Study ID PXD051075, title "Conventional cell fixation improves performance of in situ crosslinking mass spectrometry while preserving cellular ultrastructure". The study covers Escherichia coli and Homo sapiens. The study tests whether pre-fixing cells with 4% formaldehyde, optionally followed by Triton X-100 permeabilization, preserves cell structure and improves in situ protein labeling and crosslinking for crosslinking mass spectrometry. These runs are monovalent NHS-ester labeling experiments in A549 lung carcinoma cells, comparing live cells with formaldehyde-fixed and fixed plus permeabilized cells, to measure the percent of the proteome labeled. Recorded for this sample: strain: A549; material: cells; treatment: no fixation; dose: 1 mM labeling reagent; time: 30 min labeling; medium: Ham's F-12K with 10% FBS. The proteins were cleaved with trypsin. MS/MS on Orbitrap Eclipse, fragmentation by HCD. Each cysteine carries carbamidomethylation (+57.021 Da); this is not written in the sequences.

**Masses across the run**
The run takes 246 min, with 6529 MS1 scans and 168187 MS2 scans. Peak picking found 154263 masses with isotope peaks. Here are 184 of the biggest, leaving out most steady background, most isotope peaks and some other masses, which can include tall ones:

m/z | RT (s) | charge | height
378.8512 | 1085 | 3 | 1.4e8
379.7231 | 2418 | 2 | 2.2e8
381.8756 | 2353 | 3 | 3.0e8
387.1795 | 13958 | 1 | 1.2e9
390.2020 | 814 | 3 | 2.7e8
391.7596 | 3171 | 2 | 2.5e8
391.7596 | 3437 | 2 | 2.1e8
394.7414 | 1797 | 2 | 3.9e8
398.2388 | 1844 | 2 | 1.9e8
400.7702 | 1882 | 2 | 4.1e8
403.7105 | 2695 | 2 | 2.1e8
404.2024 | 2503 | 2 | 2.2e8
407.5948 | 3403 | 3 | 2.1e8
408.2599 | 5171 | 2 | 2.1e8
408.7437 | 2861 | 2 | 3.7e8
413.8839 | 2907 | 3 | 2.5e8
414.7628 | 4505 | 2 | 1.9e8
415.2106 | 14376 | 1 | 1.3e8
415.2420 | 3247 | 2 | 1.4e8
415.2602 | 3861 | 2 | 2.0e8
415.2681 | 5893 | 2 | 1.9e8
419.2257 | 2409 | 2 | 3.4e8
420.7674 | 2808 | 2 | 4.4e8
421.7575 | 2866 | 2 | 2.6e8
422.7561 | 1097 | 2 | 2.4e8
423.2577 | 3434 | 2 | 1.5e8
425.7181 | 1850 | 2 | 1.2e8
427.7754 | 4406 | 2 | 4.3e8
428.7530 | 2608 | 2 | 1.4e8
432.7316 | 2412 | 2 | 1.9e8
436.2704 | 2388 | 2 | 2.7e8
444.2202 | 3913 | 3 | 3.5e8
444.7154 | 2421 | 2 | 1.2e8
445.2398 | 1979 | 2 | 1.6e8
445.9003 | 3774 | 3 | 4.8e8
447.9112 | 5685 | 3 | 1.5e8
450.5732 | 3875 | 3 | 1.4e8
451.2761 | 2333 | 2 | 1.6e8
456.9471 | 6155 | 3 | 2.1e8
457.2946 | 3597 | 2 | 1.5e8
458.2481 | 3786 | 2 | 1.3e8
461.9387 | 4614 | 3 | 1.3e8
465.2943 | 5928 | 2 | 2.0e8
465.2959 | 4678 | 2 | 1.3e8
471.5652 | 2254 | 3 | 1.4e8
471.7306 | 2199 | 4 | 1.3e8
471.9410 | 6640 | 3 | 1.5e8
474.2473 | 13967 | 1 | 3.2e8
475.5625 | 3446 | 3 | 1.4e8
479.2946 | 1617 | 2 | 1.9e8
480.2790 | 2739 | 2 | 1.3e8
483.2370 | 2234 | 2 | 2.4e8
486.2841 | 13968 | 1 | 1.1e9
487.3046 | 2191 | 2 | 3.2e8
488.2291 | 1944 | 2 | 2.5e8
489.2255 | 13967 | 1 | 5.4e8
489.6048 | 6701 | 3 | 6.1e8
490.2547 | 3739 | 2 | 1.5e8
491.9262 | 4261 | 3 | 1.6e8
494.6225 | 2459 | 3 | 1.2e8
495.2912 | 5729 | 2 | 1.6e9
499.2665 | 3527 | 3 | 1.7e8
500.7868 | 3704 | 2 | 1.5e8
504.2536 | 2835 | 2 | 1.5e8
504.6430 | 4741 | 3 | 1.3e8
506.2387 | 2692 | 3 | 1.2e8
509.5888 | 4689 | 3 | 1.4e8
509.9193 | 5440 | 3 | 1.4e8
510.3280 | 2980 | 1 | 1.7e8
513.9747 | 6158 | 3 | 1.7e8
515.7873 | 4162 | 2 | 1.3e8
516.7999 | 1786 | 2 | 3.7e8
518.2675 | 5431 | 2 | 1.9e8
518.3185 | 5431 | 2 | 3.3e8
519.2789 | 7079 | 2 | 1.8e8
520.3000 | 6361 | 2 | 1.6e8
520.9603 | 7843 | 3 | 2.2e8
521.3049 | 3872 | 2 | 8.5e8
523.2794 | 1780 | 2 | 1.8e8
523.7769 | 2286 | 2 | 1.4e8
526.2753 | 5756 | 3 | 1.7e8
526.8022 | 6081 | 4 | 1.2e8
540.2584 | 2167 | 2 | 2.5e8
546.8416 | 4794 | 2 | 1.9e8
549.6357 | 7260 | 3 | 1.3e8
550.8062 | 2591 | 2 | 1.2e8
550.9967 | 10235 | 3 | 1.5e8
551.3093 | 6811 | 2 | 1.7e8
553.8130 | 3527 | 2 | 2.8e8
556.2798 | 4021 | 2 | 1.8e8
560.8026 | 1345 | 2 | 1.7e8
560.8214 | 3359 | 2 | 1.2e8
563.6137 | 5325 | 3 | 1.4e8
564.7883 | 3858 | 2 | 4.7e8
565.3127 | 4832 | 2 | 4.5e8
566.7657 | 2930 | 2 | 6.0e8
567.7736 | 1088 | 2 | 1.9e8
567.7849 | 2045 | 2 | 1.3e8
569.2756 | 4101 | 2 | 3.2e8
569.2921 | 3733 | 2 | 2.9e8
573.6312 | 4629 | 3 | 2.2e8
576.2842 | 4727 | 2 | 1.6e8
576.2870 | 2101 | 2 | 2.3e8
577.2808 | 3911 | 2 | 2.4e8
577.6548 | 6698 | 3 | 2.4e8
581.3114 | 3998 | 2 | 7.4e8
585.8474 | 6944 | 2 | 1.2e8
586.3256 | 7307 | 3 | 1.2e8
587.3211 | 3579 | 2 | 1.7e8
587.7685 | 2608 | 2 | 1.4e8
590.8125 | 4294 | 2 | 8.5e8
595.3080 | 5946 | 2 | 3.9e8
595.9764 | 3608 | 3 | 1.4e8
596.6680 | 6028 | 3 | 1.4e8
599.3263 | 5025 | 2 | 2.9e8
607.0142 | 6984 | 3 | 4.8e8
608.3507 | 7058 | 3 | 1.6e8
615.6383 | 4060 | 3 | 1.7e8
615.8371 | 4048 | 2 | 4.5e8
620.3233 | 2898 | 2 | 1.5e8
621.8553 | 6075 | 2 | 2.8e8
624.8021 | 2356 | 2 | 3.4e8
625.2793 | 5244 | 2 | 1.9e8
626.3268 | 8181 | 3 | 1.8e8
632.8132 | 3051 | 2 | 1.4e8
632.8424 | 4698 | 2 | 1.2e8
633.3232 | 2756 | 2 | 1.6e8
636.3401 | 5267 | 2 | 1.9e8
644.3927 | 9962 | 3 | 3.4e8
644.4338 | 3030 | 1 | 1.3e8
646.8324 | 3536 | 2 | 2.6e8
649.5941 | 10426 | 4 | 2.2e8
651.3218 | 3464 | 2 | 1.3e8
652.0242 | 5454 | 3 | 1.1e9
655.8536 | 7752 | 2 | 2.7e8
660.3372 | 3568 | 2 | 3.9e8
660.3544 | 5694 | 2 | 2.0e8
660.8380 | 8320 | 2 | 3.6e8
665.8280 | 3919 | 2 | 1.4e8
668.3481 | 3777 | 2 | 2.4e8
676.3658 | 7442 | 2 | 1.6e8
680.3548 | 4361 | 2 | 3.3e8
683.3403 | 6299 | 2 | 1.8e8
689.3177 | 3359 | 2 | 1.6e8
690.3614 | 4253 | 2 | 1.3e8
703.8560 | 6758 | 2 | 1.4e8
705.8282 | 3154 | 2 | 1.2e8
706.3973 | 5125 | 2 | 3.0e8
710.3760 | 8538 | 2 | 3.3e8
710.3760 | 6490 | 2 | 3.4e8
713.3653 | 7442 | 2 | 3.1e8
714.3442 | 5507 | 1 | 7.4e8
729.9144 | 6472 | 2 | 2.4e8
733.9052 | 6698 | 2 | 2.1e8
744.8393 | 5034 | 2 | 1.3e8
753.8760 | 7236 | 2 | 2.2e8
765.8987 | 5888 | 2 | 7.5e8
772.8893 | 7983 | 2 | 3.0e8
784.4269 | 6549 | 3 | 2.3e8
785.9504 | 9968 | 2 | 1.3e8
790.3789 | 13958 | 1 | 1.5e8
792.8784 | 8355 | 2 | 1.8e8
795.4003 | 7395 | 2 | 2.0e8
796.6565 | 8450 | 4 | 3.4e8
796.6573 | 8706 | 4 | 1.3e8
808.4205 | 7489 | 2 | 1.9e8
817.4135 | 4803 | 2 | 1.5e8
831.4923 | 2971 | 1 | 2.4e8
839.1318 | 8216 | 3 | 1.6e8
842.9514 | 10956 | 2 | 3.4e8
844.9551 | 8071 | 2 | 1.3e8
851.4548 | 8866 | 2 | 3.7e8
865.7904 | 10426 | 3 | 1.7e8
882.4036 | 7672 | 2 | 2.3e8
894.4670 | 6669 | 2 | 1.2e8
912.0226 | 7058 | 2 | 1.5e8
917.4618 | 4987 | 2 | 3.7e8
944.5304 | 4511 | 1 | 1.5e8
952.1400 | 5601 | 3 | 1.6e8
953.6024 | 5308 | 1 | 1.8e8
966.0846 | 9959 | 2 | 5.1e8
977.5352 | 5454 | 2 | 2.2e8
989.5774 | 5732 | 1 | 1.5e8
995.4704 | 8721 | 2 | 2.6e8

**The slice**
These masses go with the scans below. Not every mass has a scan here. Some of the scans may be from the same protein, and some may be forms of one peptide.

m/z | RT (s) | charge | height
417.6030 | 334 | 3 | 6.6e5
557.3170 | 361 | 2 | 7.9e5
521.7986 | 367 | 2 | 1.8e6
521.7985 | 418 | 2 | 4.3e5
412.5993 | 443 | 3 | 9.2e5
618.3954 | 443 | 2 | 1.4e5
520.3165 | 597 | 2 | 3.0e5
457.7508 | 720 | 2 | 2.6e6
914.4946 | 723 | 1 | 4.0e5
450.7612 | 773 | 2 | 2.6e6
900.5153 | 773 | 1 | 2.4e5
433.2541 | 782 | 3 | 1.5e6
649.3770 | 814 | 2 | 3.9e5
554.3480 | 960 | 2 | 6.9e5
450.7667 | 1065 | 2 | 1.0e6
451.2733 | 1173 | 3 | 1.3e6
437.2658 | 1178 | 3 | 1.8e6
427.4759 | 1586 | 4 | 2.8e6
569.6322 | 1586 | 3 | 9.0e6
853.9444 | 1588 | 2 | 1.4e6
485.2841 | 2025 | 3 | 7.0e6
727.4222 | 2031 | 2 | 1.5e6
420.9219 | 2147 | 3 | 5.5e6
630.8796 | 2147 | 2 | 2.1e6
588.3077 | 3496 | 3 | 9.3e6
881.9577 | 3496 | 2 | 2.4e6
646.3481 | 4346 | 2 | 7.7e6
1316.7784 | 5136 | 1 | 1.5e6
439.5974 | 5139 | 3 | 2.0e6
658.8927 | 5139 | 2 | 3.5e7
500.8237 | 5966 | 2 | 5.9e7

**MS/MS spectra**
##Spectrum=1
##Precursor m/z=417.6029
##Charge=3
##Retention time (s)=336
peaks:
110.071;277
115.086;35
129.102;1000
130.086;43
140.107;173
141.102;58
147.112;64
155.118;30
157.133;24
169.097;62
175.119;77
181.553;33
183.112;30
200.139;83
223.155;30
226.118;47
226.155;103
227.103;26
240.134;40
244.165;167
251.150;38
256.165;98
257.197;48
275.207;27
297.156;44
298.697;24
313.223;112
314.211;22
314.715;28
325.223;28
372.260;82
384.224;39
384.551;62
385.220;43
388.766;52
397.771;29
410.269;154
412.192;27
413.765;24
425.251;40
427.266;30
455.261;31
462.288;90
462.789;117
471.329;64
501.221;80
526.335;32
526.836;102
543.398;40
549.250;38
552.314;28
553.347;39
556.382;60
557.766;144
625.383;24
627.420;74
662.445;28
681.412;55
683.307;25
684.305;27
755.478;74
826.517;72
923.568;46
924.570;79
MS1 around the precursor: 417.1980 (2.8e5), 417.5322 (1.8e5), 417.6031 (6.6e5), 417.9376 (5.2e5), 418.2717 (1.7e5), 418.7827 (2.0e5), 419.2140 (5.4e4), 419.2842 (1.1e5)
What each peak is: 147.112 -> y1 +K; 244.165 -> y2 +P; 372.260 -> y3 +K; 556.382 -> y4 +K[Propionyl]; 627.420 -> y5 +A; 314.211 -> y5++; 755.478 -> y7 +GA; 826.517 -> y8 +A; 413.765 -> y8++; 923.568 -> y9 +P; 462.288 -> y9++; 526.335 -> y10++ +K; 200.139 -> b2 +AK; 553.347 -> b6; 129.102 -> y1-H2O; 130.086 -> y1-NH3; 226.155 -> y2-H2O; 183.112 -> b2-NH3; 226.118 -> internal-PAG; 297.156 -> internal-PAGA; 384.224 -> internal-GAAK[Propionyl]; 552.314 -> internal-PAGAAK[Propionyl]
Best candidate: AKKPAGAAK[Propionyl]KPK
Confidence: probable

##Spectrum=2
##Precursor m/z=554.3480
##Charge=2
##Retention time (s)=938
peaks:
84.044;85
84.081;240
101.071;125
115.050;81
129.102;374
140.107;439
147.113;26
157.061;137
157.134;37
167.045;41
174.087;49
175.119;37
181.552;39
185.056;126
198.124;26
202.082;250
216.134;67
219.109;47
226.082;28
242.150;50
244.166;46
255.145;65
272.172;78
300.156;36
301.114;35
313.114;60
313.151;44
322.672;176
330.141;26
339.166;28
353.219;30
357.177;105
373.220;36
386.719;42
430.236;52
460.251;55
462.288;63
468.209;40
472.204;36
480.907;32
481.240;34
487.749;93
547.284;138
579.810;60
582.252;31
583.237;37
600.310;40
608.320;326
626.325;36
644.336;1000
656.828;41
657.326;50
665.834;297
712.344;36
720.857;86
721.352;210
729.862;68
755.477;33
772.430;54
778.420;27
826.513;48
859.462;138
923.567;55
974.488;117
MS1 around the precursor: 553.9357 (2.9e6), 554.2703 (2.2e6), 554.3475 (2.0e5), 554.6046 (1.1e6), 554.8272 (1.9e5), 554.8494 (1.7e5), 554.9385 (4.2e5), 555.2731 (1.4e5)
What each peak is: 147.113 -> y1 +K; 244.166 -> y2 +P; 755.477 -> y7; 826.513 -> y8 +A; 923.567 -> y9 +P; 462.288 -> y9++; 353.219 -> b3 +K[Propionyl]PA; 129.102 -> y1-H2O; 157.134 -> a1; 84.081 -> K-NH3 immonium
Best candidate: K[Propionyl]PAGAAK[Propionyl]KPK
Confidence: unlikely
Runners-up: K[Propionyl]PAGAAKK[Propionyl]PK, unlikely

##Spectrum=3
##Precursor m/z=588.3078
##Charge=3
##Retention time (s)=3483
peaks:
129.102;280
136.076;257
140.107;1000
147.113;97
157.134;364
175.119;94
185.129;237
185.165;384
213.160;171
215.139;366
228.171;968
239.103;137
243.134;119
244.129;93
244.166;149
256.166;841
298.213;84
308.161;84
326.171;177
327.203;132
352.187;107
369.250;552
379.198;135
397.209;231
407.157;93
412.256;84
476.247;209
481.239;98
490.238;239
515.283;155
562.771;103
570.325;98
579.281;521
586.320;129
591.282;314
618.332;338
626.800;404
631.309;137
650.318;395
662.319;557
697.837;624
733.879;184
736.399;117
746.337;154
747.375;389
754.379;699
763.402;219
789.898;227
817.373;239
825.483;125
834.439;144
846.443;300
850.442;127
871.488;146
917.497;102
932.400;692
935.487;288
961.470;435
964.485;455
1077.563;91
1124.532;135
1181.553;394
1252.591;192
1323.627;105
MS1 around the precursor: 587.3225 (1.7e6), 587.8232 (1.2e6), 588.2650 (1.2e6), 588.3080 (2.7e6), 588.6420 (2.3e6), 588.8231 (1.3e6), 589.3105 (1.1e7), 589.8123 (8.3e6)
What each peak is: 175.119 -> y1 +R; 490.238 -> y4 +NNS; 618.332 -> y5 +K; 747.375 -> y6 +E; 846.443 -> y7 +V; 961.470 -> y8 +D; 481.239 -> y8++; 1124.532 -> y9 +Y; 562.771 -> y9++; 1181.553 -> y10 +G; 591.282 -> y10++; 1252.591 -> y11 +A; 626.800 -> y11++; 1323.627 -> y12 +A; 662.319 -> y12++; 697.837 -> y13++ +A; 754.379 -> y14++ +L; 789.898 -> y15++ +A; 256.166 -> b2 +K[Propionyl]A; 369.250 -> b3 +L; 185.129 -> b3++; 157.134 -> a1; 228.171 -> a2; 327.203 -> internal-ALAA; 407.157 -> internal-AGYD; 136.076 -> Y immonium
Best candidate: K[Propionyl]ALAAAGYDVEKNNSR
Confidence: probable
Runners-up: [Propionyl]-KALAAAGYDVEKNNSR, unlikely

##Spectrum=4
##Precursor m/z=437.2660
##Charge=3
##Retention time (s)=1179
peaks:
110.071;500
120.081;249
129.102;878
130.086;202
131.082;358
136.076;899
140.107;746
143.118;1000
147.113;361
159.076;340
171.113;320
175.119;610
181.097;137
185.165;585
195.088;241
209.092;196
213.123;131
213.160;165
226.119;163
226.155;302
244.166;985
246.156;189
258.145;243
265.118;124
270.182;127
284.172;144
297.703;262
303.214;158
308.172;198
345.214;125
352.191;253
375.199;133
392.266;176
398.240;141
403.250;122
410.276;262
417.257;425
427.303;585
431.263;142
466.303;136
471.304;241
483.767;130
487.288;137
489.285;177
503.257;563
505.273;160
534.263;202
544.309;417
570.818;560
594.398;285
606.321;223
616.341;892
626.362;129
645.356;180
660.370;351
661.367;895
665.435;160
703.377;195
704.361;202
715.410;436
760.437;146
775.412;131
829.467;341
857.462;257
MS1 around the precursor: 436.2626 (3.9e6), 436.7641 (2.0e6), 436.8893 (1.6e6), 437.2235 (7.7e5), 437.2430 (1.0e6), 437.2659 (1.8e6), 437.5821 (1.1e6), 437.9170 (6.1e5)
What each peak is: 147.113 -> y1 +K; 244.166 -> y2 +P; 345.214 -> y3 +T; 487.288 -> y5 +AA; 544.309 -> y6 +G; 645.356 -> y7 +T; 410.276 -> b3 +K[Propionyl]PK; 594.398 -> b4 +K[Propionyl]; 297.703 -> b4++; 665.435 -> b5 +A; 129.102 -> y1-H2O; 130.086 -> y1-NH3; 226.155 -> y2-H2O; 398.240 -> y4-H2O; 392.266 -> b3-H2O; 403.250 -> b7-H2O++; 431.263 -> precursor-H2O+++
Best candidate: K[Propionyl]PKK[Propionyl]ATGAATPK
Confidence: likely
Runners-up: KPK[Propionyl]K[Propionyl]ATGAATPK, unlikely; K[Propionyl]PK[Propionyl]KATGAATPK, unlikely

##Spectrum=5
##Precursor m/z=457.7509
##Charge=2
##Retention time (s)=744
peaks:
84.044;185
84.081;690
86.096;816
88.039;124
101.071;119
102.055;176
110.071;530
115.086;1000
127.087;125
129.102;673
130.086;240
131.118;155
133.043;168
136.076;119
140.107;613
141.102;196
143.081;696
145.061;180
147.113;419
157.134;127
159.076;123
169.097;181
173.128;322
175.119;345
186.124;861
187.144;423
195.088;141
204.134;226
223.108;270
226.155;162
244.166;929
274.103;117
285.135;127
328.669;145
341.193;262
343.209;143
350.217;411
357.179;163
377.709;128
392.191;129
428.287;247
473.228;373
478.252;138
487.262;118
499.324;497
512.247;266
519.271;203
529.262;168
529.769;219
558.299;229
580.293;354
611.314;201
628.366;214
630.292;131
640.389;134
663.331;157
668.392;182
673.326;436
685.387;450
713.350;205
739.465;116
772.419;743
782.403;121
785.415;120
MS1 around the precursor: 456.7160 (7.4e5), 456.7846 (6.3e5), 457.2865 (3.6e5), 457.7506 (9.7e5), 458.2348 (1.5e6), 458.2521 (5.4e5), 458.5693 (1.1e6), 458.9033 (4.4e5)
What each peak is: 147.113 -> y1 +K; 244.166 -> y2 +P; 428.287 -> y3 +K[Propionyl]; 499.324 -> y4 +A; 628.366 -> y5 +E; 685.387 -> y6 +G; 772.419 -> y7 +S; 143.081 -> b2 +AA; 129.102 -> y1-H2O; 130.086 -> y1-NH3; 226.155 -> y2-H2O; 377.709 -> y7-H2O++; 115.086 -> a2; 274.103 -> internal-SGE; 84.044 -> E-H2O immonium; 84.081 -> K-NH3 immonium; 102.055 -> E immonium
Best candidate: AASGEAK[Propionyl]PK
Confidence: probable

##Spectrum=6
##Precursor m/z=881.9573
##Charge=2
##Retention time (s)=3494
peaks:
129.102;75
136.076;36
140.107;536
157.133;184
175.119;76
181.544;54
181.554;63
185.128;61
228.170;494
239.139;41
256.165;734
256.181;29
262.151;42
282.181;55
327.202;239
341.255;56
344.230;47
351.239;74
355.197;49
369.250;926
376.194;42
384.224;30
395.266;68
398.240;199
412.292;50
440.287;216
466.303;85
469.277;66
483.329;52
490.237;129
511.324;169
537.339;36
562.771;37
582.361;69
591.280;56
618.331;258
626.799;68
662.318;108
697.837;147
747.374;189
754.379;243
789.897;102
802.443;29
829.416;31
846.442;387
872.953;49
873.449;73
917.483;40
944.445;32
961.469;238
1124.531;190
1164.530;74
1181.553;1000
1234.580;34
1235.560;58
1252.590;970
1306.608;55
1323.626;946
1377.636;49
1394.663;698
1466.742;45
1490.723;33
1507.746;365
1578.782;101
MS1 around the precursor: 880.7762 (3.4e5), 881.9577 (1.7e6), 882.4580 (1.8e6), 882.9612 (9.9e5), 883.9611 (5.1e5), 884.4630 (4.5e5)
Same neutral mass as scan 3, at another charge and at about the same time. Recurring here: that scan's y10++, y11, y11++, y12, y12++, y13++, y14++ and y15++.
What each peak is: 175.119 -> y1 +R; 262.151 -> y2 +S; 376.194 -> y3 +N; 490.237 -> y4 +N; 618.331 -> y5 +K; 747.374 -> y6 +E; 846.442 -> y7 +V; 961.469 -> y8 +D; 1124.531 -> y9 +Y; 562.771 -> y9++; 1181.553 -> y10 +G; 591.280 -> y10++; 1252.590 -> y11 +A; 626.799 -> y11++; 1323.626 -> y12 +A; 662.318 -> y12++; 1394.663 -> y13 +A; 697.837 -> y13++; 1507.746 -> y14 +L; 754.379 -> y14++; 1578.782 -> y15 +A; 789.897 -> y15++; 256.165 -> b2 +K[Propionyl]A; 369.250 -> b3 +L; 440.287 -> b4 +A; 511.324 -> b5 +A; 582.361 -> b6 +A; 802.443 -> b8 +GY; 829.416 -> y7-NH3; 944.445 -> y8-NH3; 1164.530 -> y10-NH3; 1234.580 -> y11-H2O; 1235.560 -> y11-NH3; 1306.608 -> y12-NH3; 1377.636 -> y13-NH3; 1490.723 -> y14-NH3; 239.139 -> b2-NH3; 351.239 -> b3-H2O; 157.133 -> a1; 228.170 -> a2; 341.255 -> a3; 412.292 -> a4; 483.329 -> a5; 872.953 -> precursor-H2O++; 873.449 -> precursor-NH3++; 185.128 -> internal-AL; 327.202 -> internal-ALAA; 136.076 -> Y immonium
Best candidate: K[Propionyl]ALAAAGYDVEKNNSR
Confidence: likely
Runners-up: [Propionyl]-KALAAAGYDVEKNNSR, unlikely

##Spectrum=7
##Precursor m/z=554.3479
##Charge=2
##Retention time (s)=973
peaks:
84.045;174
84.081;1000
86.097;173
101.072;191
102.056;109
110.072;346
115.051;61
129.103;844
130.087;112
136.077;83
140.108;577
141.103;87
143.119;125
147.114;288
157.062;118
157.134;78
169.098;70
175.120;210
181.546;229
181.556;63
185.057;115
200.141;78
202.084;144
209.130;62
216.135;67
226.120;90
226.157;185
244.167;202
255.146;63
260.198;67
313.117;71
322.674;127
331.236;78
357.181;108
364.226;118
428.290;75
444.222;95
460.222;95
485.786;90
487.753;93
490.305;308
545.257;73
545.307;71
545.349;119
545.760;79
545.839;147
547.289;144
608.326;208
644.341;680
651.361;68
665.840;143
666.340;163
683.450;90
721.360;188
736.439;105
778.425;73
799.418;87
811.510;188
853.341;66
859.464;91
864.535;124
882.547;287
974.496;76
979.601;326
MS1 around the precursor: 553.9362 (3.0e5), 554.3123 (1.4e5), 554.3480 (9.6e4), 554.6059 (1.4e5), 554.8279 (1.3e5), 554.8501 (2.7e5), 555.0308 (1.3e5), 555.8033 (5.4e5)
What each peak is: 147.114 -> y1 +K; 244.167 -> y2 +P; 428.290 -> y3 +K[Propionyl]; 683.450 -> y5 +AK[Propionyl]; 811.510 -> y7 +GA; 882.547 -> y8 +A; 979.601 -> y9 +P; 490.305 -> y9++; 226.157 -> b2 +KP; 864.535 -> b8; 129.103 -> y1-H2O; 130.087 -> y1-NH3; 209.130 -> b2-NH3; 545.349 -> precursor-H2O++; 545.839 -> precursor-NH3++; 226.120 -> internal-PAG; 84.081 -> K-NH3 immonium
Best candidate: KPAGAAK[Propionyl]K[Propionyl]PK
Confidence: probable

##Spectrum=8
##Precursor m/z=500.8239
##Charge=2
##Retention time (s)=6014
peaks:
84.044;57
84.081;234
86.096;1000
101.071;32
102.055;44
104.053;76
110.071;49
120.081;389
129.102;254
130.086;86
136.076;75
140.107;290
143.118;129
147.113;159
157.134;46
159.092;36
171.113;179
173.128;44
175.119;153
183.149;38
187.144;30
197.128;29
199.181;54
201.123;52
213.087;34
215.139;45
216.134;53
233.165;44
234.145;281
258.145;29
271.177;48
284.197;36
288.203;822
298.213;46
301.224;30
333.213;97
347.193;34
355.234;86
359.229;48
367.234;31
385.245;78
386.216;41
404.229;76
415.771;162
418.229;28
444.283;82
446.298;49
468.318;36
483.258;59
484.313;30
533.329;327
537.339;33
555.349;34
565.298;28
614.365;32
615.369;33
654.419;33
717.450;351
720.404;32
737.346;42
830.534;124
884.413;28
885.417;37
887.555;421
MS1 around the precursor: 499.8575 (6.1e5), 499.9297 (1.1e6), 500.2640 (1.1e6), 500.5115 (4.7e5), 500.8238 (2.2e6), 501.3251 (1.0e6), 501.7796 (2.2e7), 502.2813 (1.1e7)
What each peak is: 147.113 -> y1 +K; 234.145 -> y2 +S; 333.213 -> y3 +V; 446.298 -> y4 +L; 533.329 -> y5 +S; 717.450 -> y6 +K[Propionyl]; 359.229 -> y6++; 830.534 -> y7 +L; 415.771 -> y7++; 887.555 -> y8 +G; 444.283 -> y8++; 171.113 -> b2 +LG; 284.197 -> b3 +L; 468.318 -> b4 +K[Propionyl]; 555.349 -> b5 +S; 129.102 -> y1-H2O; 130.086 -> y1-NH3; 216.134 -> y2-H2O; 215.139 -> y4-NH3++; 537.339 -> b5-H2O; 143.118 -> a2; 173.128 -> internal-SL-CO; 201.123 -> internal-SL; 298.213 -> internal-LK[Propionyl]; 355.234 -> internal-GLK[Propionyl]; 367.234 -> internal-LK[Propionyl]S-H2O; 385.245 -> internal-LK[Propionyl]S; 484.313 -> internal-K[Propionyl]SLV; 84.081 -> K-NH3 immonium; 86.096 -> L/I immonium
Best candidate: LGLK[Propionyl]SLVSK
Confidence: possible
Runners-up: LGIK[Propionyl]SLVSK, possible

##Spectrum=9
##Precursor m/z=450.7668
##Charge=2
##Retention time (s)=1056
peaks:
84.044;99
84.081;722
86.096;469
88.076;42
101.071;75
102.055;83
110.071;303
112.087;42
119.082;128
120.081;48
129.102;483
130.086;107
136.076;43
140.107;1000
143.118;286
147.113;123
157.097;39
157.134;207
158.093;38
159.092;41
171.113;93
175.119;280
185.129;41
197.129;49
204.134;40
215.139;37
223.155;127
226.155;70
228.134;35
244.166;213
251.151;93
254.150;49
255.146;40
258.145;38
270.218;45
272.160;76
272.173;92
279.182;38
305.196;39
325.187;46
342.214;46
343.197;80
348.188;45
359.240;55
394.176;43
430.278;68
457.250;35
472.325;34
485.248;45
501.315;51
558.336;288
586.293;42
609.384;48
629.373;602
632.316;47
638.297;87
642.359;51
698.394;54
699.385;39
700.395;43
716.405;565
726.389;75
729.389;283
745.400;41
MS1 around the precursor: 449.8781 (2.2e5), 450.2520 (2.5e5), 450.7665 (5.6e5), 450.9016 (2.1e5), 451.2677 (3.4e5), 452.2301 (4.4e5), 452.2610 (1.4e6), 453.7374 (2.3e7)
What each peak is: 175.119 -> y1 +R; 359.240 -> y2 +K[Propionyl]; 430.278 -> y3 +A; 501.315 -> y4 +A; 558.336 -> y5 +G; 629.373 -> y6 +A; 716.405 -> y7 +S; 185.129 -> b1 +[Propionyl]-K; 272.160 -> b2 +S; 343.197 -> b3 +A; 158.093 -> y1-NH3; 342.214 -> y2-NH3; 698.394 -> y7-H2O; 699.385 -> y7-NH3; 254.150 -> b2-H2O; 325.187 -> b3-H2O; 157.134 -> a1; 244.166 -> a2; 84.081 -> K-NH3 immonium; 112.087 -> R-NH3 immonium
Best candidate: [Propionyl]-KSAGAAK[Propionyl]R
Confidence: possible
Runners-up: K[Propionyl]SAGAAK[Propionyl]R, possible

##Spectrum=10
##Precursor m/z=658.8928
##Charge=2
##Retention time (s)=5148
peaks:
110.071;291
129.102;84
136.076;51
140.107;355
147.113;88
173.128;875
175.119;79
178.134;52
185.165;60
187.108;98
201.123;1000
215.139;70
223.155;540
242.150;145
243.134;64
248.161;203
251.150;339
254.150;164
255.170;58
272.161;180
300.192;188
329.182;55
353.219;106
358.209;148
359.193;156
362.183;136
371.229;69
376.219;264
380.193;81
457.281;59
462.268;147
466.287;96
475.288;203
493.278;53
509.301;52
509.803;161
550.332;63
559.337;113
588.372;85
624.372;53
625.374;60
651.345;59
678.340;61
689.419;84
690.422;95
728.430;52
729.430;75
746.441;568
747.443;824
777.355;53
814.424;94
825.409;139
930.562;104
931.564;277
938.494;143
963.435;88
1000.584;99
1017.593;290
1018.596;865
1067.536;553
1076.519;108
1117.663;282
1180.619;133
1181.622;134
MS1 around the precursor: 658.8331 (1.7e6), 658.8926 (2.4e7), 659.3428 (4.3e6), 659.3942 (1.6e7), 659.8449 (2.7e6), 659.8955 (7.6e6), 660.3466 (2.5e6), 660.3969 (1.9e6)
What each peak is: 147.113 -> y1 +K; 248.161 -> y2 +T; 376.219 -> y3 +Q; 475.288 -> y4 +V; 588.372 -> y5 +L; 689.419 -> y6 +T; 746.441 -> y7 +G; 930.562 -> y8 +K[Propionyl]; 1017.593 -> y9 +S; 509.301 -> y9++; 201.123 -> b2 +SL; 300.192 -> b3 +V; 129.102 -> y1-H2O; 358.209 -> y3-H2O; 359.193 -> y3-NH3; 457.281 -> y4-H2O; 728.430 -> y7-H2O; 173.128 -> a2; 254.150 -> internal-GTL-H2O; 272.161 -> internal-GTL; 329.182 -> internal-SK[Propionyl]G; 353.219 -> internal-VSK[Propionyl]-H2O; 371.229 -> internal-VSK[Propionyl]
Best candidate: SLVSK[Propionyl]GTLVQTK
Confidence: probable

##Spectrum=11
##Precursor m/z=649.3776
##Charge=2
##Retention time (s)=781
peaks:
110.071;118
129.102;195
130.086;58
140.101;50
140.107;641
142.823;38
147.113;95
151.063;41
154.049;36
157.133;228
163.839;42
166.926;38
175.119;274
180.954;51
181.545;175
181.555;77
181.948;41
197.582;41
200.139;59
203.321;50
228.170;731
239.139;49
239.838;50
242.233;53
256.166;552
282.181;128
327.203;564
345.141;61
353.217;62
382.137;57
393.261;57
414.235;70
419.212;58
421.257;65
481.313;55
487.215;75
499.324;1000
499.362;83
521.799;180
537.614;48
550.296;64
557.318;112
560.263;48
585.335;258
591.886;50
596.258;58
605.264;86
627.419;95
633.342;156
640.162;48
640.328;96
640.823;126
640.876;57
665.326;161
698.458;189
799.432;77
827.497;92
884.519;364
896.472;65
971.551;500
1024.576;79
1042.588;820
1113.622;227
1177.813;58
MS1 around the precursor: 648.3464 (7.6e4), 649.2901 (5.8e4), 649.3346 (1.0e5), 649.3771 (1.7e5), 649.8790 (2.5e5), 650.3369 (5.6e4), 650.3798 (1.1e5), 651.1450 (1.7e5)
What each peak is: 147.113 -> y1 +K; 499.324 -> y4 +PK[Propionyl]A; 627.419 -> y5 +K; 698.458 -> y6 +A; 827.497 -> y7 +E; 884.519 -> y8 +G; 971.551 -> y9 +S; 1042.588 -> y10 +A; 521.799 -> y10++; 1113.622 -> y11 +A; 557.318 -> y11++; 256.166 -> b2 +K[Propionyl]A; 327.203 -> b3 +A; 414.235 -> b4 +S; 799.432 -> b8; 129.102 -> y1-H2O; 130.086 -> y1-NH3; 200.139 -> y2-H2O; 481.313 -> y4-H2O; 1024.576 -> y10-H2O; 239.139 -> b2-NH3; 157.133 -> a1; 228.170 -> a2; 282.181 -> internal-PK[Propionyl]; 345.141 -> internal-ASGE; 353.217 -> internal-PK[Propionyl]A
Best candidate: K[Propionyl]AASGEAKPK[Propionyl]AK
Confidence: probable

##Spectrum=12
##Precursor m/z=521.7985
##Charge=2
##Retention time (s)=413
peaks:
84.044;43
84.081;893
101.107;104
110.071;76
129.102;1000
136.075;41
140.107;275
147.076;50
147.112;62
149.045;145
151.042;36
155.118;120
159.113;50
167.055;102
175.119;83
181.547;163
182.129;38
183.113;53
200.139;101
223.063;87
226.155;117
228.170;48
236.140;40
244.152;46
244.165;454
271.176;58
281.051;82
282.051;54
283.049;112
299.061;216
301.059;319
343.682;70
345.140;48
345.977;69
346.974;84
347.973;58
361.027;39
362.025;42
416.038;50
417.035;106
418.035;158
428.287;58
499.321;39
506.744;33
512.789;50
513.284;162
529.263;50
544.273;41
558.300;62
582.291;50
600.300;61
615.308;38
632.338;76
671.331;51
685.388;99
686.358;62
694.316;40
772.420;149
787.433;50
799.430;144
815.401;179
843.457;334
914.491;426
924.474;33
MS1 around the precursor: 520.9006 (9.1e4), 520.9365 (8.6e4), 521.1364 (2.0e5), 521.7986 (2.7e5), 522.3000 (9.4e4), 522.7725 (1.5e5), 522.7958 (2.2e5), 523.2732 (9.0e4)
Compared with scan 5, this peptide measures about 128.10 Da heavier. Recurring here: that scan's y1, y2, y3, y4, y6 and y7. Moved by the same mass: scan 5's b2 to 271.176 (b3 here).
What each peak is: 147.112 -> y1 +K; 244.165 -> y2 +P; 428.287 -> y3 +K[Propionyl]; 499.321 -> y4 +A; 685.388 -> y6 +GE; 772.420 -> y7 +S; 843.457 -> y8 +A; 914.491 -> y9 +A; 200.139 -> b2 +KA; 271.176 -> b3 +A; 544.273 -> b6 +SGE; 615.308 -> b7 +A; 799.430 -> b8 +K[Propionyl]; 129.102 -> y1-H2O; 226.155 -> y2-H2O; 182.129 -> b2-H2O; 183.113 -> b2-NH3; 101.107 -> a1; 512.789 -> precursor-H2O++; 513.284 -> precursor-NH3++; 345.140 -> internal-ASGE; 84.044 -> E-H2O immonium; 84.081 -> K-NH3 immonium
Best candidate: KAASGEAK[Propionyl]PK
Confidence: probable

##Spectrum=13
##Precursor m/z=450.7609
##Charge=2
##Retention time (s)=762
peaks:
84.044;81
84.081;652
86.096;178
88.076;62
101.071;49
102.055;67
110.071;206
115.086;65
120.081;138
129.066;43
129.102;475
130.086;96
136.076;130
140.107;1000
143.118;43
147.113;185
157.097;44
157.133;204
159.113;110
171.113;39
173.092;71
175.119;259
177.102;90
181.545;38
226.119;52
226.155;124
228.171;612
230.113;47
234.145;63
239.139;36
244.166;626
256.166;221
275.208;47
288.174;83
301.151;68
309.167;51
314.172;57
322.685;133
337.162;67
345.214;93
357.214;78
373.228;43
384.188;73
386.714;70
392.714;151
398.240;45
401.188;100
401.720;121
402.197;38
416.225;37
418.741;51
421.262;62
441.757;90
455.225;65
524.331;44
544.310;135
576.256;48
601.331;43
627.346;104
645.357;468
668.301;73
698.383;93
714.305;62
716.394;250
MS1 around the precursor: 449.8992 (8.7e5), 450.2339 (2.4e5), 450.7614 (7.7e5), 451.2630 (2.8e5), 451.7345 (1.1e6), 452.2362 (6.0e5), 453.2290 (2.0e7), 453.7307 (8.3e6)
What each peak is: 147.113 -> y1 +K; 244.166 -> y2 +P; 345.214 -> y3 +T; 544.310 -> y6 +GAA; 645.357 -> y7 +T; 716.394 -> y8 +A; 256.166 -> b2 +K[Propionyl]A; 357.214 -> b3 +T; 129.102 -> y1-H2O; 130.086 -> y1-NH3; 226.155 -> y2-H2O; 398.240 -> y4-H2O; 627.346 -> y7-H2O; 698.383 -> y8-H2O; 239.139 -> b2-NH3; 157.133 -> a1; 228.171 -> a2; 441.757 -> precursor-H2O++; 230.113 -> internal-ATG; 301.151 -> internal-ATGA; 84.081 -> K-NH3 immonium
Best candidate: K[Propionyl]ATGAATPK
Confidence: probable

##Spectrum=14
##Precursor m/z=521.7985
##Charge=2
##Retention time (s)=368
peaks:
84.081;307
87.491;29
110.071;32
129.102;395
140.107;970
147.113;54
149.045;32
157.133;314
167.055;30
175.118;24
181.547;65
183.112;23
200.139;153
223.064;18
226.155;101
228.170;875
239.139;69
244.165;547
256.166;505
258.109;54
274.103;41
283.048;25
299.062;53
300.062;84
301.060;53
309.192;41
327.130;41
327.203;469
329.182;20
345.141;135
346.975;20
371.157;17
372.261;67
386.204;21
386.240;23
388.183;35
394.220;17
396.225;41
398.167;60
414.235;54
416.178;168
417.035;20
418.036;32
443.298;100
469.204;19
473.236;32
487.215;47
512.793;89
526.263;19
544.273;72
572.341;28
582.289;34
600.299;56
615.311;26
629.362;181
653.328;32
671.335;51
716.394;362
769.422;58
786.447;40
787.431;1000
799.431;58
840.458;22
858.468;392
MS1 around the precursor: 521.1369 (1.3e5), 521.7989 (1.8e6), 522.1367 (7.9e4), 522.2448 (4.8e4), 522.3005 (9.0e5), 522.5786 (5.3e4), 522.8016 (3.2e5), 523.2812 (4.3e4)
The same precursor as scan 12. A modification may sit on another residue here, which would move the fragments between the two sites. The peaks in common include that scan's b8, y1 and y2.
What each peak is: 147.113 -> y1 +K; 244.165 -> y2 +P; 372.261 -> y3 +K; 443.298 -> y4 +A; 572.341 -> y5 +E; 629.362 -> y6 +G; 716.394 -> y7 +S; 787.431 -> y8 +A; 394.220 -> y8++; 858.468 -> y9 +A; 256.166 -> b2 +K[Propionyl]A; 327.203 -> b3 +A; 414.235 -> b4 +S; 600.299 -> b6 +GE; 671.335 -> b7 +A; 799.431 -> b8 +K; 129.102 -> y1-H2O; 226.155 -> y2-H2O; 769.422 -> y8-H2O; 840.458 -> y9-H2O; 239.139 -> b2-NH3; 309.192 -> b3-H2O; 396.225 -> b4-H2O; 582.289 -> b6-H2O; 653.328 -> b7-H2O; 157.133 -> a1; 228.170 -> a2; 386.240 -> a4; 512.793 -> precursor-H2O++; 200.139 -> internal-AK; 258.109 -> internal-GEA; 274.103 -> internal-SGE; 329.182 -> internal-EAK; 345.141 -> internal-ASGE; 386.204 -> internal-GEAK; 84.081 -> K-NH3 immonium
Best candidate: K[Propionyl]AASGEAKPK
Confidence: likely
Runners-up: [Propionyl]-KAASGEAKPK, unlikely

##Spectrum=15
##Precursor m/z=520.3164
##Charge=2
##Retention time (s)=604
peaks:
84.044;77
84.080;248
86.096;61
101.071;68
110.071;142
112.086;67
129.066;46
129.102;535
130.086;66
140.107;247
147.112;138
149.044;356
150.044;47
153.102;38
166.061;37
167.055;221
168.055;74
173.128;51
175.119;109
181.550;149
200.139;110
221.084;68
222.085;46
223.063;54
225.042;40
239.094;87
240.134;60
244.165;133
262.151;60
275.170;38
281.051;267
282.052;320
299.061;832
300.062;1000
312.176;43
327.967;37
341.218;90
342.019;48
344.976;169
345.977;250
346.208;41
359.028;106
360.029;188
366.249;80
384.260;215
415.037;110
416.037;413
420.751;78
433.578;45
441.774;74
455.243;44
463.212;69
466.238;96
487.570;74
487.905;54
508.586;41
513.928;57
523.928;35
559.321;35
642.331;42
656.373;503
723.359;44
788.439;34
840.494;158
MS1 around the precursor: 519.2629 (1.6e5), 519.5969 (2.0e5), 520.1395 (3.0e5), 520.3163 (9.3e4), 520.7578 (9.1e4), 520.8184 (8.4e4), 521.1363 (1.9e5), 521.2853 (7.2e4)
What each peak is: 147.112 -> y1 +K; 275.170 -> y3 +GA; 346.208 -> y4 +A; 559.321 -> y7 +AAA; 656.373 -> y8 +P; 840.494 -> y9 +K[Propionyl]; 420.751 -> y9++; 200.139 -> b2 +AK; 384.260 -> b3 +K[Propionyl]; 129.102 -> y1-H2O; 130.086 -> y1-NH3; 366.249 -> b3-H2O; 84.080 -> K-NH3 immonium
Best candidate: AKK[Propionyl]PAAAAGAK
Confidence: probable

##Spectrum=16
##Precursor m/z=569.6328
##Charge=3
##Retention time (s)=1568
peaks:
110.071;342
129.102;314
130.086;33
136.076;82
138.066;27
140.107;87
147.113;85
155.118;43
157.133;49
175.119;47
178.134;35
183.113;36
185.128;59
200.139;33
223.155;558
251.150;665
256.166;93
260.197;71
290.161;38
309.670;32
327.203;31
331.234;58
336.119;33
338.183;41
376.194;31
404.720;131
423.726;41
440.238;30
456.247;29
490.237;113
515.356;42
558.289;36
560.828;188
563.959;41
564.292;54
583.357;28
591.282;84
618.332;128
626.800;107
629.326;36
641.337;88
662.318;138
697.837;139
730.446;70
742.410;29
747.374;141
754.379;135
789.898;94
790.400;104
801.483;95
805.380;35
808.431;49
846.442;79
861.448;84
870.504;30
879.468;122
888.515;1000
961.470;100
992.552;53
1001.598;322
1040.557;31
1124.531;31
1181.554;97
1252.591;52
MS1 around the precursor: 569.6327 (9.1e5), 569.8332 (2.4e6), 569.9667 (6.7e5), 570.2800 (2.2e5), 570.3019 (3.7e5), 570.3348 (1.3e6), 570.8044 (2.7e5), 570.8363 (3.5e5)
Against scan 3, the neutral mass is about 56.03 Da lighter. Shared peaks include that scan's y10, y10++, y11, y11++, y12++, y13++, y14++ and y15++. Moved by the same mass: scan 3's b2 to 200.139.
What each peak is: 175.119 -> y1 +R; 376.194 -> y3 +NS; 490.237 -> y4 +N; 618.332 -> y5 +K; 309.670 -> y5++; 747.374 -> y6 +E; 846.442 -> y7 +V; 423.726 -> y7++; 961.470 -> y8 +D; 1124.531 -> y9 +Y; 1181.554 -> y10 +G; 591.282 -> y10++; 1252.591 -> y11 +A; 626.800 -> y11++; 662.318 -> y12++ +A; 697.837 -> y13++ +A; 754.379 -> y14++ +L; 789.898 -> y15++ +A; 200.139 -> b2 +KA; 583.357 -> b7; 861.448 -> b9 +YD; 183.113 -> b2-NH3; 563.959 -> precursor-NH3+++; 256.166 -> internal-ALA; 327.203 -> internal-ALAA; 336.119 -> internal-GYD; 136.076 -> Y immonium; 564.292 -> precursor-NH3+++ M+1; 790.400 -> y15++ M+1
Best candidate: KALAAAGYDVEKNNSR
Confidence: confident

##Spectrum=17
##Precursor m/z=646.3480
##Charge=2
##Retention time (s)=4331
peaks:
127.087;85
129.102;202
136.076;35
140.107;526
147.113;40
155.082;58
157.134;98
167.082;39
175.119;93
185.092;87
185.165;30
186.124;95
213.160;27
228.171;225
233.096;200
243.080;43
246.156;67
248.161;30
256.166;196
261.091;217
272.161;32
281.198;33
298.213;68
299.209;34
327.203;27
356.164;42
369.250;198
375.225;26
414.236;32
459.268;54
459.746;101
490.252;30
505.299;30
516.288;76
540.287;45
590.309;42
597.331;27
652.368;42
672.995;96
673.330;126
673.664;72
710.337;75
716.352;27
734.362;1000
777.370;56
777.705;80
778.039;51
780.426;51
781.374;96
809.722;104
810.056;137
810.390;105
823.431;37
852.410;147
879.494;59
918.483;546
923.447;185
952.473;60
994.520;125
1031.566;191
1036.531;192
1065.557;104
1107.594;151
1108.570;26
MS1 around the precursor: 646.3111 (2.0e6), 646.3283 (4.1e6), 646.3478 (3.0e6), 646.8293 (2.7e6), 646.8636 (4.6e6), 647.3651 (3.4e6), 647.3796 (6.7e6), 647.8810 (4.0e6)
Relative to scan 3, this peptide measures about 471.22 Da lighter. Recurring here: that scan's b2 and b3. Moved by the same mass: that scan's y5 to 147.113 (y1 here), y7 to 375.225 (y3 here), y8 to 490.252 (y4 here), y10 to 710.337 (y6 here), y11 to 781.374 (y7 here).
What each peak is: 147.113 -> y1 +K; 375.225 -> y3 +VE; 490.252 -> y4 +D; 710.337 -> y6 +GY; 781.374 -> y7 +A; 852.410 -> y8 +A; 923.447 -> y9 +A; 1036.531 -> y10 +L; 256.166 -> b2 +K[Propionyl]A; 369.250 -> b3 +L; 129.102 -> y1-H2O; 157.134 -> a1; 228.171 -> a2; 327.203 -> internal-ALAA; 136.076 -> Y immonium
Best candidate: K[Propionyl]ALAAAGYDVEK
Confidence: probable

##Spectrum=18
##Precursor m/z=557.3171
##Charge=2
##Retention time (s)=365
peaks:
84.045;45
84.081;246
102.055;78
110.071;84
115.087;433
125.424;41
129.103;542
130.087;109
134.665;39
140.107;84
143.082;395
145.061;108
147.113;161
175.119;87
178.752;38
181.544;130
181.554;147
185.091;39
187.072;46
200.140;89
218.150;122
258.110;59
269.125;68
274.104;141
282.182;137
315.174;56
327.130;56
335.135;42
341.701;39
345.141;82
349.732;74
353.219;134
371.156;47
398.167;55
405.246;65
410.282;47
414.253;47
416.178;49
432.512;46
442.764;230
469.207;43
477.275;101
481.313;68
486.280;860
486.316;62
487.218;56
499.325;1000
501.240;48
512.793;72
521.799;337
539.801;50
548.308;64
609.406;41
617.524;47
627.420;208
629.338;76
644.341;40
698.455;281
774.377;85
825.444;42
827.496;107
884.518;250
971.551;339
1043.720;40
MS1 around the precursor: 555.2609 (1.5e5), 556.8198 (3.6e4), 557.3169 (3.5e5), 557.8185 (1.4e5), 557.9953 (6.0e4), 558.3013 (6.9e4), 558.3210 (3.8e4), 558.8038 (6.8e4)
Relative to scan 11, the neutral mass is about 184.12 Da lighter. Shared peaks include that scan's y1, y4, y5, y6, y7, y8, y9 and y10++. Shifted by that mass: that scan's b3 to 143.082 (b2 here).
What each peak is: 147.113 -> y1 +K; 218.150 -> y2 +A; 499.325 -> y4 +PK[Propionyl]; 627.420 -> y5 +K; 698.455 -> y6 +A; 349.732 -> y6++; 827.496 -> y7 +E; 414.253 -> y7++; 884.518 -> y8 +G; 442.764 -> y8++; 971.551 -> y9 +S; 486.280 -> y9++; 521.799 -> y10++ +A; 143.082 -> b2 +AA; 416.178 -> b5 +SGE; 487.218 -> b6 +A; 129.103 -> y1-H2O; 130.087 -> y1-NH3; 200.140 -> y2-H2O; 481.313 -> y4-H2O; 405.246 -> y7-H2O++; 477.275 -> y9-H2O++; 512.793 -> y10-H2O++; 269.125 -> b4-H2O; 398.167 -> b5-H2O; 469.207 -> b6-H2O; 115.087 -> a2; 548.308 -> precursor-H2O++; 145.061 -> internal-SG; 187.072 -> internal-GE; 258.110 -> internal-GEA; 274.104 -> internal-SGE; 282.182 -> internal-PK[Propionyl]; 345.141 -> internal-ASGE; 353.219 -> internal-PK[Propionyl]A; 84.045 -> E-H2O immonium; 84.081 -> K-NH3 immonium; 102.055 -> E immonium
Best candidate: AASGEAKPK[Propionyl]AK
Confidence: probable

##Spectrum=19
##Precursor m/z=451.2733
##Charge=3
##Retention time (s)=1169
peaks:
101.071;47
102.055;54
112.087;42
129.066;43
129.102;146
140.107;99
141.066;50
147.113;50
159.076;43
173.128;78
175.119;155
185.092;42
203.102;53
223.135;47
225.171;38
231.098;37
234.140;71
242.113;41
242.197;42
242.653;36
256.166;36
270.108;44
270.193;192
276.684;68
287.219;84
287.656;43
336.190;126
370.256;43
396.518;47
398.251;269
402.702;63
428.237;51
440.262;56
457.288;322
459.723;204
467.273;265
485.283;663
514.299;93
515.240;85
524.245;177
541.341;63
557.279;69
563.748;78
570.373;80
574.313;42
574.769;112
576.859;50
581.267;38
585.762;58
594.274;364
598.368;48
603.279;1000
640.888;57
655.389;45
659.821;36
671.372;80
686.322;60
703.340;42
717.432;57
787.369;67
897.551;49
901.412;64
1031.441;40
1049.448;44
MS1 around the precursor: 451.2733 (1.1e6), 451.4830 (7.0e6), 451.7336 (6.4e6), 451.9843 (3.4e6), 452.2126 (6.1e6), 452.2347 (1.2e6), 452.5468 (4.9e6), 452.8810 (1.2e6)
What each peak is: 147.113 -> y1 +K; 514.299 -> y6; 897.551 -> y9 +AKK[Propionyl]; 541.341 -> y10++ +K[Propionyl]; 576.859 -> y11++ +A; 640.888 -> y13++ +GA; 129.066 -> b2 +AG; 129.102 -> y1-H2O; 101.071 -> a2
Best candidate: AGAAK[Propionyl]AKK[Propionyl]PAGAAK
Confidence: unlikely
Runners-up: AGAAK[Propionyl]AK[Propionyl]KPAGAAK, unlikely

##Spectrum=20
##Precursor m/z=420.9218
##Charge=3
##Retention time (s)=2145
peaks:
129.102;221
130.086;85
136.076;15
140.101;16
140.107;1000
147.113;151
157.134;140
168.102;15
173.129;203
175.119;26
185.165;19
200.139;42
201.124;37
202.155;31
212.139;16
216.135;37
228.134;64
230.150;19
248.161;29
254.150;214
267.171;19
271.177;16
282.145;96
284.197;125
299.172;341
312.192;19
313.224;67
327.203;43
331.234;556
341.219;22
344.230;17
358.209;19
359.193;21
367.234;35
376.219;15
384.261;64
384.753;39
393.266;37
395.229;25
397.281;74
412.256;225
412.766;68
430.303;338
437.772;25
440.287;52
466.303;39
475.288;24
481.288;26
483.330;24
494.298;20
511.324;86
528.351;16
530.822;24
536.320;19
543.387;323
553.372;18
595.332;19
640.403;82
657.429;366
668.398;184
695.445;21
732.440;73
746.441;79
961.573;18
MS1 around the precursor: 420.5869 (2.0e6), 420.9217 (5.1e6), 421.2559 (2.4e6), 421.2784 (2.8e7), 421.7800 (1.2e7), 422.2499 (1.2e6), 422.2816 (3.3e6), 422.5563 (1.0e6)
Against scan 10, this peptide measures about 56.03 Da lighter. Recurring here: scan 10's b2, y1, y2, y3, y4 and y7. Shifted by that mass, divided by the ion's charge: that scan's y9 to 961.573, y9++ to 481.288.
What each peak is: 147.113 -> y1 +K; 248.161 -> y2 +T; 376.219 -> y3 +Q; 475.288 -> y4 +V; 746.441 -> y7 +GTL; 437.772 -> y8++ +K; 961.573 -> y9 +S; 481.288 -> y9++; 530.822 -> y10++ +V; 201.124 -> b2 +SL; 129.102 -> y1-H2O; 130.086 -> y1-NH3; 230.150 -> y2-H2O; 358.209 -> y3-H2O; 359.193 -> y3-NH3; 173.129 -> a2
Best candidate: SLVSKGTLVQTK
Confidence: probable

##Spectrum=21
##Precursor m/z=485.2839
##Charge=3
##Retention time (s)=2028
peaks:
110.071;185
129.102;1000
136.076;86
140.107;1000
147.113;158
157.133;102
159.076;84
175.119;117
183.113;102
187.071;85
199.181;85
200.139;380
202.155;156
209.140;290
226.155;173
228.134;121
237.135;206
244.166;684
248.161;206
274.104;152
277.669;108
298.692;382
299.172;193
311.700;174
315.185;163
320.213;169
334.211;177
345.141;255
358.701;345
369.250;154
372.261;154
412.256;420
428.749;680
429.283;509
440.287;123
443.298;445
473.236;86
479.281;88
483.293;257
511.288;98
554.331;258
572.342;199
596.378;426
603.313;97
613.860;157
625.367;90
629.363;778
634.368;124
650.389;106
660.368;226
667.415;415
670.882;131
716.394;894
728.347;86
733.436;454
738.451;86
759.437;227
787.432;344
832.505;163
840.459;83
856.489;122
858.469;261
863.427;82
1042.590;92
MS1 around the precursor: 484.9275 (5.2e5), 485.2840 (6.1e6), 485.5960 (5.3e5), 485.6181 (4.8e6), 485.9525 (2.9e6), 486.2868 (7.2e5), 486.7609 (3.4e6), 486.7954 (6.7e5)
What each peak is: 147.113 -> y1 +K; 244.166 -> y2 +P; 372.261 -> y3 +K; 443.298 -> y4 +A; 572.342 -> y5 +E; 629.363 -> y6 +G; 315.185 -> y6++; 716.394 -> y7 +S; 358.701 -> y7++; 787.432 -> y8 +A; 858.469 -> y9 +A; 1042.590 -> y10 +K[Propionyl]; 613.860 -> y11++ +K[Propionyl]; 670.882 -> y12++ +N; 228.134 -> b2 +LN; 412.256 -> b3 +K[Propionyl]; 596.378 -> b4 +K[Propionyl]; 298.692 -> b4++; 667.415 -> b5 +A; 334.211 -> b5++; 738.451 -> b6 +A; 129.102 -> y1-H2O; 226.155 -> y2-H2O; 554.331 -> y5-H2O; 277.669 -> y5-H2O++; 840.459 -> y9-H2O; 650.389 -> b5-NH3; 200.139 -> a2; 479.281 -> precursor-H2O+++; 159.076 -> internal-AS; 187.071 -> internal-GE; 274.104 -> internal-SGE; 299.172 -> internal-NK[Propionyl]; 345.141 -> internal-ASGE; 369.250 -> internal-K[Propionyl]K[Propionyl]; 440.287 -> internal-K[Propionyl]K[Propionyl]A; 483.293 -> internal-NK[Propionyl]K[Propionyl]
Best candidate: LNK[Propionyl]K[Propionyl]AASGEAKPK
Confidence: probable

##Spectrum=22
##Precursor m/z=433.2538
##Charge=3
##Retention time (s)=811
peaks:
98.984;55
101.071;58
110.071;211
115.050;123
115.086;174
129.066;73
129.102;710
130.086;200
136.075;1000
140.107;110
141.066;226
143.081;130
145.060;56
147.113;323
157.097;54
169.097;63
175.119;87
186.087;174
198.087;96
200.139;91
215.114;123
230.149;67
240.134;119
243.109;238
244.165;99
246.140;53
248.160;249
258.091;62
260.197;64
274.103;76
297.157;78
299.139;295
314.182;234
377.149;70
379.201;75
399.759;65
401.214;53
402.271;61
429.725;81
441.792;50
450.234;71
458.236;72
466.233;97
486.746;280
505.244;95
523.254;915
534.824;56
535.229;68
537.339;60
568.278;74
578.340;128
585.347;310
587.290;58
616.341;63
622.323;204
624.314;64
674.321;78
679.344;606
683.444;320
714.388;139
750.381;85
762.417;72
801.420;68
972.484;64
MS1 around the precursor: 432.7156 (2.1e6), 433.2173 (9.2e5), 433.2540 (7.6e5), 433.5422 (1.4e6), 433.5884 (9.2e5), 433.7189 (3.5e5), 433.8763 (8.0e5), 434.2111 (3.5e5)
What each peak is: 147.113 -> y1 +K; 402.271 -> y3 +AK[Propionyl]; 683.444 -> y5 +PK[Propionyl]; 441.792 -> y7++ +AK; 534.824 -> y9++ +GE; 578.340 -> y10++ +S; 143.081 -> b2 +AA; 129.102 -> y1-H2O; 130.086 -> y1-NH3; 115.086 -> a2
Best candidate: AASGEAKPK[Propionyl]AK[Propionyl]K
Confidence: possible

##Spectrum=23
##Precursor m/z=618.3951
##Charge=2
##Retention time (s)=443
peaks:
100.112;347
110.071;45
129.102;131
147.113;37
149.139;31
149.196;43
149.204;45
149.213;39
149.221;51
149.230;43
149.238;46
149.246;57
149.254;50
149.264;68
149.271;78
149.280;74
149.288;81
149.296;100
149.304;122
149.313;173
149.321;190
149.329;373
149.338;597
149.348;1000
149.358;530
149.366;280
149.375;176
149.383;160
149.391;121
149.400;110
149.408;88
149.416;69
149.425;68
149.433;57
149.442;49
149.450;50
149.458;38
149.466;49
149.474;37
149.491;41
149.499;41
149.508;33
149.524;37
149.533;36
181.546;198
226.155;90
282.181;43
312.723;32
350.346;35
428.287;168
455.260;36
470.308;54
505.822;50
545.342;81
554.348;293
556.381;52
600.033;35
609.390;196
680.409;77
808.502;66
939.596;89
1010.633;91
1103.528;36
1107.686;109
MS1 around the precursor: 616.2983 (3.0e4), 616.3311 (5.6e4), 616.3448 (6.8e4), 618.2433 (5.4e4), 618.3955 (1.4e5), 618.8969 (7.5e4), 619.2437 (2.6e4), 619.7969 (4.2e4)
Relative to scan 7, this peptide measures about 128.09 Da heavier. The peaks in common include scan 7's b2 and y1. Moved by the same mass, divided by the ion's charge: scan 7's y3 to 556.381 (y4 here), y7 to 939.596 (y8 here), y8 to 1010.633 (y9 here), y9 to 1107.686 (y10 here), y9++ to 554.348 (y10++ here).
What each peak is: 147.113 -> y1 +K; 428.287 -> y3 +PK[Propionyl]; 556.381 -> y4 +K; 939.596 -> y8; 1010.633 -> y9 +A; 505.822 -> y9++; 1107.686 -> y10 +P; 554.348 -> y10++; 226.155 -> b2 +KP; 680.409 -> b7; 808.502 -> b8 +K; 545.342 -> b10++ +PK[Propionyl]; 129.102 -> y1-H2O; 609.390 -> precursor-H2O++
Best candidate: KPAGAAK[Propionyl]KPK[Propionyl]K
Confidence: probable

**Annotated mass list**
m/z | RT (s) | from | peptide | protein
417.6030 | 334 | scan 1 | AKKPAGAAK[Propionyl]KPK | H1-4
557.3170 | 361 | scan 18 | AASGEAKPK[Propionyl]AK | H1-4 (or a close relative)
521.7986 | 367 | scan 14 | K[Propionyl]AASGEAKPK (site uncertain) | H1-4 (or a close relative)
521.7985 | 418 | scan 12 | KAASGEAK[Propionyl]PK | H1-4 (or a close relative)
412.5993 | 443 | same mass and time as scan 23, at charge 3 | KPAGAAK[Propionyl]KPK[Propionyl]K | H1-4 (or a close relative)
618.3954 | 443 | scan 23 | KPAGAAK[Propionyl]KPK[Propionyl]K | H1-4 (or a close relative)
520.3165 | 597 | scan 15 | AKK[Propionyl]PAAAAGAK | H1-4
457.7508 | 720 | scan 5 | AASGEAK[Propionyl]PK | H1-4 (or a close relative)
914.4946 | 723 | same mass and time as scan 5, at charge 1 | AASGEAK[Propionyl]PK | H1-4 (or a close relative)
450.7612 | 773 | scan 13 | K[Propionyl]ATGAATPK | H1-4
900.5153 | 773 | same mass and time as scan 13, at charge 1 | K[Propionyl]ATGAATPK | H1-4
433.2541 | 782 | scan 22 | AASGEAKPK[Propionyl]AK[Propionyl]K (only a guess) | H1-4 (or a close relative), if the peptide is right
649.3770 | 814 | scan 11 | K[Propionyl]AASGEAKPK[Propionyl]AK | H1-4 (or a close relative)
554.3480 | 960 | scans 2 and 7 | KPAGAAK[Propionyl]K[Propionyl]PK | H1-4 (or a close relative)
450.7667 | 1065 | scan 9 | [Propionyl]-KSAGAAK[Propionyl]R (site uncertain) | H1-4
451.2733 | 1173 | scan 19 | AGAAK[Propionyl]AKK[Propionyl]PAGAAK (only a guess) | H1-4, if the peptide is right
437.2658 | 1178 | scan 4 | K[Propionyl]PKK[Propionyl]ATGAATPK (site uncertain) | H1-4
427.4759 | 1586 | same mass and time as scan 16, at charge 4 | KALAAAGYDVEKNNSR | H1-4 (or a close relative)
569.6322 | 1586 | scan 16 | KALAAAGYDVEKNNSR | H1-4 (or a close relative)
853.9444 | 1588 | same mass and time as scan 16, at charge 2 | KALAAAGYDVEKNNSR | H1-4 (or a close relative)
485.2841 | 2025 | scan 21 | LNK[Propionyl]K[Propionyl]AASGEAKPK | H1-4 (or a close relative)
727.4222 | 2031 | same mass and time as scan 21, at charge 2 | LNK[Propionyl]K[Propionyl]AASGEAKPK | H1-4 (or a close relative)
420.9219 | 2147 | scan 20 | SLVSKGTLVQTK | H1-4 (or a close relative)
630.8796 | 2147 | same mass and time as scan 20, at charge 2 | SLVSKGTLVQTK | H1-4 (or a close relative)
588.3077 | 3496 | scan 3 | K[Propionyl]ALAAAGYDVEKNNSR (site uncertain) | H1-4 (or a close relative)
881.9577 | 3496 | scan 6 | K[Propionyl]ALAAAGYDVEKNNSR (site uncertain) | H1-4 (or a close relative)
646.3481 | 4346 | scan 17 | K[Propionyl]ALAAAGYDVEK | H1-4 (or a close relative)
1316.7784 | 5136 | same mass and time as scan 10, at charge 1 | SLVSK[Propionyl]GTLVQTK | H1-4 (or a close relative)
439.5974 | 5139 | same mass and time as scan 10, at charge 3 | SLVSK[Propionyl]GTLVQTK | H1-4 (or a close relative)
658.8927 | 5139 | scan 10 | SLVSK[Propionyl]GTLVQTK | H1-4 (or a close relative)
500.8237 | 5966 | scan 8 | LGLK[Propionyl]SLVSK (I or L uncertain) | H1-4 (or a close relative)

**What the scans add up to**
- Scans 1, 3, 4, 5, 6, 7, 8, 9, 10, 11, 12, 13, 14, 15, 16, 17, 18, 20, 21 and 23: 16 peptides of Histone H1.4 (H1-4, P10412). These scans cover residues 26-33, 64-79, 82-97, 107-121, 128-148 and 158-168 of its 219 residues. 11 of the peptides could also come from a close relative. Scans 2, 19 and 22 may belong here too.